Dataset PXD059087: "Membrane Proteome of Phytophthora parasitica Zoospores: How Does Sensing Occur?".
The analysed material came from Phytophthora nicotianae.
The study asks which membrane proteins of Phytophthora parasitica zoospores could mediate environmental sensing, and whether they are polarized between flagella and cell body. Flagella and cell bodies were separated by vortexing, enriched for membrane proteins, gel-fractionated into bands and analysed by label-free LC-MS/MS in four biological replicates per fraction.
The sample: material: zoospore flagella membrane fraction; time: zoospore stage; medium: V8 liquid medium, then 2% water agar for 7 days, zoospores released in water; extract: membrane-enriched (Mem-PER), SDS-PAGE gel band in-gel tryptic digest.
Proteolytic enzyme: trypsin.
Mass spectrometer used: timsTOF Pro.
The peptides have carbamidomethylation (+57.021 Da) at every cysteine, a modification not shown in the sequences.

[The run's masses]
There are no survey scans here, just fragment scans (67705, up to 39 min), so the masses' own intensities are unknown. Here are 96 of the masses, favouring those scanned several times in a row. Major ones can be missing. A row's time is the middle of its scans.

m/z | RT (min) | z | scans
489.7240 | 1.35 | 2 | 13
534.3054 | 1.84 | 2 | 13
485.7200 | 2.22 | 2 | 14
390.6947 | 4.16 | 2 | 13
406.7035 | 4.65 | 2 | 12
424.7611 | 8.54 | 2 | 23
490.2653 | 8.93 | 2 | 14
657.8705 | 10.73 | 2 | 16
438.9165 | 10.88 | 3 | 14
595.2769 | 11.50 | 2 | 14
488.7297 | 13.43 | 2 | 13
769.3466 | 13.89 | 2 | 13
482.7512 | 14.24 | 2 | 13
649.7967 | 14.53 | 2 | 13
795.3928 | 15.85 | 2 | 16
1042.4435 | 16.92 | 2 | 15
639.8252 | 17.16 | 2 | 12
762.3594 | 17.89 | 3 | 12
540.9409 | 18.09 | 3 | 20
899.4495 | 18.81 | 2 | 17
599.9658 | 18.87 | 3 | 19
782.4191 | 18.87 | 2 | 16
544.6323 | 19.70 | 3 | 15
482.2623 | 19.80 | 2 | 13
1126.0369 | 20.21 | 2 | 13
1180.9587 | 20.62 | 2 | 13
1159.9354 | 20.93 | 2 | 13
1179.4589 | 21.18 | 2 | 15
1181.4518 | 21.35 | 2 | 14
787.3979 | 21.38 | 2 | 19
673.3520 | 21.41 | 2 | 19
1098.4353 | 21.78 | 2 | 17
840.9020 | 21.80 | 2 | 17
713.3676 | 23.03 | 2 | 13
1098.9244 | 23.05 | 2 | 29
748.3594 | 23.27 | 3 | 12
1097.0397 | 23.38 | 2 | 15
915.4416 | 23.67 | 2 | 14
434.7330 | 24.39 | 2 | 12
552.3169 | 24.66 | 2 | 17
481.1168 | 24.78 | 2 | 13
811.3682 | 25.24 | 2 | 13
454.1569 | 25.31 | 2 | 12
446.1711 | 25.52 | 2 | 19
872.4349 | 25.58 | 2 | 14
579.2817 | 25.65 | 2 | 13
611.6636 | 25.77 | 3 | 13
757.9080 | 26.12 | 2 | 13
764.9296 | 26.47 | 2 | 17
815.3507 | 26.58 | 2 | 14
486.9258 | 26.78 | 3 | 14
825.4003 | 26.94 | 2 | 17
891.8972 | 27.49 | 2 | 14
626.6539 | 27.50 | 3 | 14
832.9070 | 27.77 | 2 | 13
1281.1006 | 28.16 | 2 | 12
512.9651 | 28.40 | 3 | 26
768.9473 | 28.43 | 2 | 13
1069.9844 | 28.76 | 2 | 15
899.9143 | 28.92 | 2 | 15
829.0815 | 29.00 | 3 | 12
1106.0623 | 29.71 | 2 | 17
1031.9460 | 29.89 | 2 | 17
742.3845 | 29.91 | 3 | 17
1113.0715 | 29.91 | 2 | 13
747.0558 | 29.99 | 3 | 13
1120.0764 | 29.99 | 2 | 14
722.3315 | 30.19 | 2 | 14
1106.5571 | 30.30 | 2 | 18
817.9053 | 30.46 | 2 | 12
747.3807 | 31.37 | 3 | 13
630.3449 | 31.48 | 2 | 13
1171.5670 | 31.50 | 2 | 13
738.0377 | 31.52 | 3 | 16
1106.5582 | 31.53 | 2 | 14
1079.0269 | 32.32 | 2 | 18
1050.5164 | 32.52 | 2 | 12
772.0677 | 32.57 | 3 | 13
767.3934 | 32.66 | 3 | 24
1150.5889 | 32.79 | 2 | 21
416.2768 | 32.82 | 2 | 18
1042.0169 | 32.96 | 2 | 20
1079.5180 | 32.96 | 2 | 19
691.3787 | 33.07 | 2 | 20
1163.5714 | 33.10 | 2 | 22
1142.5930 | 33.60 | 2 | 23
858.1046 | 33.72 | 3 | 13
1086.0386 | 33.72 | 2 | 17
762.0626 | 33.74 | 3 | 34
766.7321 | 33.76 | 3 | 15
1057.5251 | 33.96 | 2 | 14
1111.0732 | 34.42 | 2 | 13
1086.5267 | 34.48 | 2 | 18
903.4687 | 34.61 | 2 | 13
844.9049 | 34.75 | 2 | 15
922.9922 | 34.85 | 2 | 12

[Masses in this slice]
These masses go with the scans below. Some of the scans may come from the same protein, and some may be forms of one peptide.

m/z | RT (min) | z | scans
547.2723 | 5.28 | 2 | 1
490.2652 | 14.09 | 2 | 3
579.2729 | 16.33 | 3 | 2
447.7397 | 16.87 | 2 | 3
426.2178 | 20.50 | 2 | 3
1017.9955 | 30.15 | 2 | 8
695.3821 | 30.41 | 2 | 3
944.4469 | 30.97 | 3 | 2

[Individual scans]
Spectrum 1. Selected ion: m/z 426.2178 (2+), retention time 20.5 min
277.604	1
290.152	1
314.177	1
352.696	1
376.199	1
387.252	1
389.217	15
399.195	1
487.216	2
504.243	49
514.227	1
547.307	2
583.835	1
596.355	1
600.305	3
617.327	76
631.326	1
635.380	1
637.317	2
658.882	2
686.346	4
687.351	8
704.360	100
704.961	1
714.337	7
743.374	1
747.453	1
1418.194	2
Likeliest peptide: FSIDVDR
Probability correct: 0.99
Fragment matches:
277.604	1	n/a
290.152	1	n/a
314.177	1	n/a
352.696	1	n/a
376.199	1	n/a
387.252	1	n/a
389.217	15	y3
399.195	1	n/a
487.216	2	y4-NH3
504.243	49	y4
514.227	1	n/a
547.307	2	n/a
583.835	1	n/a
596.355	1	n/a
600.305	3	y5-NH3
617.327	76	y5
631.326	1	n/a
635.380	1	n/a
637.317	2	n/a
658.882	2	n/a
686.346	4	y6-H2O
687.351	8	n/a
704.360	100	y6
704.961	1	n/a
714.337	7	n/a
743.374	1	n/a
747.453	1	n/a
1418.194	2	n/a

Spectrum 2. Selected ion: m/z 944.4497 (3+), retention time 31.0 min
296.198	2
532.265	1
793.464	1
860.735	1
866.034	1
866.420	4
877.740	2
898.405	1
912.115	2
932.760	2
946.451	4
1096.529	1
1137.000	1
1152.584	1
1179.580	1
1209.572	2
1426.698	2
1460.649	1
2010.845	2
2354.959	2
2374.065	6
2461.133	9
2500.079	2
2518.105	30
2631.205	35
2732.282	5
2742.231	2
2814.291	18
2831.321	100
Likeliest peptide: VTIGSTDFSTSIYSYNDNPGDLAHEK
Probability correct: 0.90
Fragment matches:
296.198	2	b3-H2O
532.265	1	n/a
793.464	1	n/a
860.735	1	n/a
866.034	1	n/a
866.420	4	y8
877.740	2	y24+++
898.405	1	n/a
912.115	2	n/a
932.760	2	n/a
946.451	4	n/a
1096.529	1	b11
1137.000	1	y20++
1152.584	1	n/a
1179.580	1	n/a
1209.572	2	y11
1426.698	2	n/a
1460.649	1	n/a
2010.845	2	n/a
2354.959	2	n/a
2374.065	6	y21
2461.133	9	y22
2500.079	2	y23-H2O
2518.105	30	y23
2631.205	35	y24
2732.282	5	y25
2742.231	2	n/a
2814.291	18	n/a
2831.321	100	precursor

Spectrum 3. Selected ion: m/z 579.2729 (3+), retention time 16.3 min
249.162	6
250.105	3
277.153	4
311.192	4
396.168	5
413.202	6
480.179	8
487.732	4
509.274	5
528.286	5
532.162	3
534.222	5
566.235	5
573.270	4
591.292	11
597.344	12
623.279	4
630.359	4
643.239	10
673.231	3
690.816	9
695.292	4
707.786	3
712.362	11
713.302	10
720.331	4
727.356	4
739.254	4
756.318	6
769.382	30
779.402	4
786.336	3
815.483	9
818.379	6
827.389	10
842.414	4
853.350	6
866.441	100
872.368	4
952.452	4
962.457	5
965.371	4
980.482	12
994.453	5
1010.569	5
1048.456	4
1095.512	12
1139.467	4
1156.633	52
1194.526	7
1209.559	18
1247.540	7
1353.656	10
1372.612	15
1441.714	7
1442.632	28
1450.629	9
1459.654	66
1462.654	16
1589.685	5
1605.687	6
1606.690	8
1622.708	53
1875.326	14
Likeliest peptide: IYSYNDNPGDLAHEK
Probability correct: 0.99
Fragment matches:
249.162	6	a2
250.105	3	n/a
277.153	4	b2
311.192	4	n/a
396.168	5	n/a
413.202	6	n/a
480.179	8	n/a
487.732	4	n/a
509.274	5	n/a
528.286	5	n/a
532.162	3	n/a
534.222	5	n/a
566.235	5	n/a
573.270	4	precursor-H2O+++
591.292	11	int. PGDLAH
597.344	12	y5
623.279	4	b5-H2O
630.359	4	n/a
643.239	10	n/a
673.231	3	n/a
690.816	9	n/a
695.292	4	n/a
707.786	3	n/a
712.362	11	y6
713.302	10	n/a
720.331	4	n/a
727.356	4	n/a
739.254	4	n/a
756.318	6	b6
769.382	30	y7
779.402	4	n/a
786.336	3	b14-H2O++
815.483	9	n/a
818.379	6	n/a
827.389	10	n/a
842.414	4	n/a
853.350	6	b7-NH3
866.441	100	y8
872.368	4	n/a
952.452	4	n/a
962.457	5	y9-H2O
965.371	4	n/a
980.482	12	y9
994.453	5	n/a
1010.569	5	n/a
1048.456	4	n/a
1095.512	12	y10
1139.467	4	b10
1156.633	52	n/a
1194.526	7	n/a
1209.559	18	y11
1247.540	7	n/a
1353.656	10	n/a
1372.612	15	y12
1441.714	7	n/a
1442.632	28	b13-H2O
1450.629	9	n/a
1459.654	66	y13
1462.654	16	n/a
1589.685	5	b14
1605.687	6	y14-NH3
1606.690	8	y14-NH3 isotope
1622.708	53	y14
1875.326	14	n/a

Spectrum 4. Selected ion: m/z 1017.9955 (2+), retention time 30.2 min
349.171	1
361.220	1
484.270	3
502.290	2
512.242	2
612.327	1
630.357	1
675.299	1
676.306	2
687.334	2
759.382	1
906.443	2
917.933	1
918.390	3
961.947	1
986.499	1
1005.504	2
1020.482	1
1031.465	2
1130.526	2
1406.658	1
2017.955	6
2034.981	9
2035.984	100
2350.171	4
Likeliest peptide: LSSTLQQM(ox)VLDQYYSDK
Probability correct: 0.90
Fragment matches:
349.171	1	y3
361.220	1	n/a
484.270	3	b5-H2O
502.290	2	b5
512.242	2	y4
612.327	1	b6-H2O
630.357	1	b6
675.299	1	y5
676.306	2	n/a
687.334	2	n/a
759.382	1	n/a
906.443	2	n/a
917.933	1	y15++
918.390	3	y7
961.947	1	n/a
986.499	1	b9-H2O
1005.504	2	n/a
1020.482	1	n/a
1031.465	2	y8
1130.526	2	y9
1406.658	1	n/a
2017.955	6	n/a
2034.981	9	precursor
2035.984	100	n/a
2350.171	4	n/a

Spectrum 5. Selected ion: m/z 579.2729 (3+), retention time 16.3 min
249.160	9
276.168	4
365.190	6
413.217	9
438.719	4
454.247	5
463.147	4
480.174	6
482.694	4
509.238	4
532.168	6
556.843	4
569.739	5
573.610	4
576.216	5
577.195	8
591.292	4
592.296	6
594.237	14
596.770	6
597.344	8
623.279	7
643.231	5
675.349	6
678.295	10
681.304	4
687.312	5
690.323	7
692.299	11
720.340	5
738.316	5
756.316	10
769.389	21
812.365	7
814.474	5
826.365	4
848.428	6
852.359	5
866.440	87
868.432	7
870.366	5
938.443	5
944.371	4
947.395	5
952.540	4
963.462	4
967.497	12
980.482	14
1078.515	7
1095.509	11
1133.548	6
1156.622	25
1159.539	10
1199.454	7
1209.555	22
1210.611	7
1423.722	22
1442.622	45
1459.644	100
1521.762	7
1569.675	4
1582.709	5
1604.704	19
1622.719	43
Same precursor as scan 3 and at about the same time. Recurring here: that scan's y5, y7, y8, y9, y10, y11, y13 and y14.
Likeliest peptide: IYSYNDNPGDLAHEK
Probability correct: 0.99
Fragment matches:
249.160	9	a2
276.168	4	n/a
365.190	6	n/a
413.217	9	y3
438.719	4	n/a
454.247	5	n/a
463.147	4	n/a
480.174	6	int. SYND
482.694	4	n/a
509.238	4	b4-H2O
532.168	6	n/a
556.843	4	n/a
569.739	5	n/a
573.610	4	n/a
576.216	5	n/a
577.195	8	n/a
591.292	4	int. PGDLAH
592.296	6	n/a
594.237	14	n/a
596.770	6	y11-NH3++
597.344	8	y5
623.279	7	b5-H2O
643.231	5	n/a
675.349	6	n/a
678.295	10	y12-NH3++
681.304	4	n/a
687.312	5	n/a
690.323	7	n/a
692.299	11	n/a
720.340	5	n/a
738.316	5	b6-H2O
756.316	10	b6
769.389	21	y7
812.365	7	n/a
814.474	5	n/a
826.365	4	n/a
848.428	6	y8-H2O
852.359	5	b7-H2O
866.440	87	y8
868.432	7	n/a
870.366	5	b7
938.443	5	n/a
944.371	4	n/a
947.395	5	n/a
952.540	4	n/a
963.462	4	y9-NH3
967.497	12	n/a
980.482	14	y9
1078.515	7	n/a
1095.509	11	y10
1133.548	6	n/a
1156.622	25	n/a
1159.539	10	n/a
1199.454	7	n/a
1209.555	22	y11
1210.611	7	n/a
1423.722	22	n/a
1442.622	45	b13-H2O
1459.644	100	y13
1521.762	7	n/a
1569.675	4	n/a
1582.709	5	n/a
1604.704	19	y14-H2O
1622.719	43	y14

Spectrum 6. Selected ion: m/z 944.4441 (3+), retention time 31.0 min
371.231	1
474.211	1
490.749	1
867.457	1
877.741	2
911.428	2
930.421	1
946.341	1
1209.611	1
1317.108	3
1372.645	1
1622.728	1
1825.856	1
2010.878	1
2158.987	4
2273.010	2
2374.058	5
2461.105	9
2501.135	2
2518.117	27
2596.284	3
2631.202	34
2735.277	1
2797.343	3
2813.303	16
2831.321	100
The same precursor as scan 2 and at about the same time. Shared peaks include scan 2's y21, y22, y23, y24 and y24+++.
Likeliest peptide: VTIGSTDFSTSIYSYNDNPGDLAHEK
Probability correct: 0.90
Fragment matches:
371.231	1	b4
474.211	1	n/a
490.749	1	y9++
867.457	1	n/a
877.741	2	y24+++
911.428	2	n/a
930.421	1	n/a
946.341	1	n/a
1209.611	1	b12
1317.108	3	n/a
1372.645	1	b13
1622.728	1	y14
1825.856	1	n/a
2010.878	1	y18
2158.987	4	n/a
2273.010	2	y20
2374.058	5	y21
2461.105	9	y22
2501.135	2	y23-NH3
2518.117	27	y23
2596.284	3	n/a
2631.202	34	y24
2735.277	1	n/a
2797.343	3	n/a
2813.303	16	n/a
2831.321	100	precursor

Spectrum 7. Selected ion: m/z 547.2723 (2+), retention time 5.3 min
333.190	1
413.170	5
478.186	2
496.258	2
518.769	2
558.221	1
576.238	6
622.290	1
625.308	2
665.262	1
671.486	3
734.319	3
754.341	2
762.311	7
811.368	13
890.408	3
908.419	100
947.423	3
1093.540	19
Likeliest peptide: GKPGEEYWK
Probability correct: 0.99
Fragment matches:
333.190	1	y2
413.170	5	int. PGEE
478.186	2	n/a
496.258	2	y3
518.769	2	n/a
558.221	1	n/a
576.238	6	n/a
622.290	1	n/a
625.308	2	y4
665.262	1	n/a
671.486	3	n/a
734.319	3	n/a
754.341	2	y5
762.311	7	int. PGEEYW
811.368	13	y6
890.408	3	y7-H2O
908.419	100	y7
947.423	3	b8
1093.540	19	precursor

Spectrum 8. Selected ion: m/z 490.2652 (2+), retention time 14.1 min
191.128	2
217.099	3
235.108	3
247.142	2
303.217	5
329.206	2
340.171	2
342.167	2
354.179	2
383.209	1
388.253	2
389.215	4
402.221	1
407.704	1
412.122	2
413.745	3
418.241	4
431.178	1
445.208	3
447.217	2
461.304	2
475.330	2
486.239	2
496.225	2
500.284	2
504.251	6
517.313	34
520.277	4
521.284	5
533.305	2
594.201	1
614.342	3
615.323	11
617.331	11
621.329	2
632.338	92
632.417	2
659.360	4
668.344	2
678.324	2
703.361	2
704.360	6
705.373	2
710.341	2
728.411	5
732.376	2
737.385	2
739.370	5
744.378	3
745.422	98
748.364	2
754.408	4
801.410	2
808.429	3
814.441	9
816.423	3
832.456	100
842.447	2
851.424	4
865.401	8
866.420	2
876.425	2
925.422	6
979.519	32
Against scan 1, this peptide measures about 128.09 Da heavier. Moved by the same mass: that scan's y3 to 517.31 (y4 here), y4 to 632.34 (y5 here), y5 to 745.42 (y6 here), y6 to 832.46 (y7 here).
Likeliest peptide: FSIDVDRK
Probability correct: 0.99
Fragment matches:
191.128	2	n/a
217.099	3	b2-H2O
235.108	3	b2
247.142	2	n/a
303.217	5	y2
329.206	2	n/a
340.171	2	n/a
342.167	2	n/a
354.179	2	n/a
383.209	1	n/a
388.253	2	n/a
389.215	4	n/a
402.221	1	n/a
407.704	1	n/a
412.122	2	n/a
413.745	3	n/a
418.241	4	y3
431.178	1	n/a
445.208	3	b4-H2O
447.217	2	n/a
461.304	2	n/a
475.330	2	n/a
486.239	2	n/a
496.225	2	n/a
500.284	2	y4-NH3
504.251	6	n/a
517.313	34	y4
520.277	4	n/a
521.284	5	n/a
533.305	2	n/a
594.201	1	n/a
614.342	3	n/a
615.323	11	n/a
617.331	11	n/a
621.329	2	n/a
632.338	92	y5
632.417	2	n/a
659.360	4	n/a
668.344	2	n/a
678.324	2	n/a
703.361	2	n/a
704.360	6	n/a
705.373	2	n/a
710.341	2	n/a
728.411	5	n/a
732.376	2	n/a
737.385	2	n/a
739.370	5	n/a
744.378	3	n/a
745.422	98	y6
748.364	2	n/a
754.408	4	n/a
801.410	2	n/a
808.429	3	n/a
814.441	9	y7-H2O
816.423	3	n/a
832.456	100	y7
842.447	2	n/a
851.424	4	n/a
865.401	8	n/a
866.420	2	n/a
876.425	2	n/a
925.422	6	n/a
979.519	32	precursor

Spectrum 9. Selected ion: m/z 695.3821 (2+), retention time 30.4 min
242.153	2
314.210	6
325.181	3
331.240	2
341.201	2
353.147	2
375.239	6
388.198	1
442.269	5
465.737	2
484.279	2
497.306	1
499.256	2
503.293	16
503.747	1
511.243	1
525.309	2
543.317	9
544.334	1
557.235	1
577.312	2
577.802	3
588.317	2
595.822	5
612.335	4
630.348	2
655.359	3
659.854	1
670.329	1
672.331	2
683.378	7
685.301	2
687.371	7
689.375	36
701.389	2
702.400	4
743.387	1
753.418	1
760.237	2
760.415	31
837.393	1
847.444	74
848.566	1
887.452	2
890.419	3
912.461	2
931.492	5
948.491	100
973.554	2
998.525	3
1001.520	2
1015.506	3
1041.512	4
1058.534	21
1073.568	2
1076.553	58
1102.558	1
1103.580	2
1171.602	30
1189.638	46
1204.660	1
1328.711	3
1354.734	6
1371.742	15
Likeliest peptide: SILQTSAWQSLR
Probability correct: 0.99
Fragment matches:
242.153	2	int. LQ
314.210	6	b3
325.181	3	n/a
331.240	2	n/a
341.201	2	n/a
353.147	2	n/a
375.239	6	y3
388.198	1	n/a
442.269	5	b4
465.737	2	n/a
484.279	2	n/a
497.306	1	n/a
499.256	2	n/a
503.293	16	y4
503.747	1	n/a
511.243	1	n/a
525.309	2	b5-H2O
543.317	9	b5
544.334	1	n/a
557.235	1	n/a
577.312	2	n/a
577.802	3	n/a
588.317	2	n/a
595.822	5	n/a
612.335	4	b6-H2O
630.348	2	b6
655.359	3	n/a
659.854	1	n/a
670.329	1	n/a
672.331	2	n/a
683.378	7	b7-H2O
685.301	2	n/a
687.371	7	n/a
689.375	36	y5
701.389	2	b7
702.400	4	n/a
743.387	1	y6-NH3
753.418	1	n/a
760.237	2	n/a
760.415	31	y6
837.393	1	n/a
847.444	74	y7
848.566	1	n/a
887.452	2	n/a
890.419	3	n/a
912.461	2	n/a
931.492	5	n/a
948.491	100	y8
973.554	2	n/a
998.525	3	n/a
1001.520	2	n/a
1015.506	3	n/a
1041.512	4	n/a
1058.534	21	y9-H2O
1073.568	2	n/a
1076.553	58	y9
1102.558	1	b10
1103.580	2	n/a
1171.602	30	n/a
1189.638	46	y10
1204.660	1	n/a
1328.711	3	n/a
1354.734	6	n/a
1371.742	15	n/a

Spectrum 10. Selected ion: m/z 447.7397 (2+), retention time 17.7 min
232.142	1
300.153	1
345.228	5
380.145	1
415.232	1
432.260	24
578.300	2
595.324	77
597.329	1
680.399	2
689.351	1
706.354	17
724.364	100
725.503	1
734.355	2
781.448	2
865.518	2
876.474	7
Likeliest peptide: GLEYSLGR
Probability correct: 0.99
Fragment matches:
232.142	1	y2
300.153	1	b3
345.228	5	y3
380.145	1	int. EYS
415.232	1	y4-NH3
432.260	24	y4
578.300	2	y5-NH3
595.324	77	y5
597.329	1	n/a
680.399	2	n/a
689.351	1	n/a
706.354	17	y6-H2O
724.364	100	y6
725.503	1	n/a
734.355	2	n/a
781.448	2	n/a
865.518	2	n/a
876.474	7	n/a

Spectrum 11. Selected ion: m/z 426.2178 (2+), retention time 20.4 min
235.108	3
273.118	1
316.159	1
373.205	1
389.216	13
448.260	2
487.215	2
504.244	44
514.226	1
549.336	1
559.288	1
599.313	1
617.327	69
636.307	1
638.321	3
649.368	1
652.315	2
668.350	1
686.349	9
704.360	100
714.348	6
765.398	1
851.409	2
Same precursor as scan 1 and at about the same time. Recurring here: that scan's y3, y4, y5 and y6.
Likeliest peptide: FSIDVDR
Probability correct: 0.99
Fragment matches:
235.108	3	b2
273.118	1	y2-NH3
316.159	1	n/a
373.205	1	n/a
389.216	13	y3
448.260	2	n/a
487.215	2	y4-NH3
504.244	44	y4
514.226	1	n/a
549.336	1	n/a
559.288	1	n/a
599.313	1	y5-H2O
617.327	69	y5
636.307	1	n/a
638.321	3	n/a
649.368	1	n/a
652.315	2	n/a
668.350	1	n/a
686.349	9	y6-H2O
704.360	100	y6
714.348	6	n/a
765.398	1	n/a
851.409	2	n/a

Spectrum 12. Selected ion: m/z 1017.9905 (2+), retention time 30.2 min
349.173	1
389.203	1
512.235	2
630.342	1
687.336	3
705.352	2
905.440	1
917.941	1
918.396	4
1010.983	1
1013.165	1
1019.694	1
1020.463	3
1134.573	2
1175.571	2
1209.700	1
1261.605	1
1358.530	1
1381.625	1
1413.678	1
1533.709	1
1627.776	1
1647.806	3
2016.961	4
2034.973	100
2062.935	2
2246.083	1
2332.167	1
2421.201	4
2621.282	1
The same precursor as scan 4 and at about the same time. Recurring here: that scan's b6, y3, y4, y7 and y15++.
Likeliest peptide: LSSTLQQM(ox)VLDQYYSDK
Probability correct: 0.90
Fragment matches:
349.173	1	y3
389.203	1	b4
512.235	2	y4
630.342	1	b6
687.336	3	n/a
705.352	2	n/a
905.440	1	b8
917.941	1	y15++
918.396	4	y7
1010.983	1	n/a
1013.165	1	n/a
1019.694	1	n/a
1020.463	3	n/a
1134.573	2	n/a
1175.571	2	n/a
1209.700	1	n/a
1261.605	1	n/a
1358.530	1	n/a
1381.625	1	n/a
1413.678	1	n/a
1533.709	1	y12
1627.776	1	n/a
1647.806	3	n/a
2016.961	4	n/a
2034.973	100	precursor
2062.935	2	n/a
2246.083	1	n/a
2332.167	1	n/a
2421.201	4	n/a
2621.282	1	n/a

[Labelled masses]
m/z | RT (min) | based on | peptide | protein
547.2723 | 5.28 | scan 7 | GKPGEEYWK | Glucosylceramidase (W2LSY8)
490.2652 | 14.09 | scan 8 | FSIDVDRK | Glucosylceramidase (W2LSY8)
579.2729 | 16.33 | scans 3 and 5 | IYSYNDNPGDLAHEK | Glucosylceramidase (W2LSY8)
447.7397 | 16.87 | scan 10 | GLEYSLGR | Glucosylceramidase (W2LSY8)
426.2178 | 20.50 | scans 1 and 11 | FSIDVDR | Glucosylceramidase (W2LSY8)
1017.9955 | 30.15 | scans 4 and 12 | LSSTLQQM(ox)VLDQYYSDK | Glucosylceramidase (W2LSY8)
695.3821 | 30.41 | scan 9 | SILQTSAWQSLR | Glucosylceramidase (W2LSY8)
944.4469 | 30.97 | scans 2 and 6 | VTIGSTDFSTSIYSYNDNPGDLAHEK | Glucosylceramidase (W2LSY8)

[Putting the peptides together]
- Scans 1, 2, 3, 4, 5, 6, 7, 8, 9, 10, 11 and 12: 8 peptides of Glucosylceramidase (AM587_10008891, W2LSY8). These scans cover residues 119-177, 221-229 and 261-272 of its 540 residues.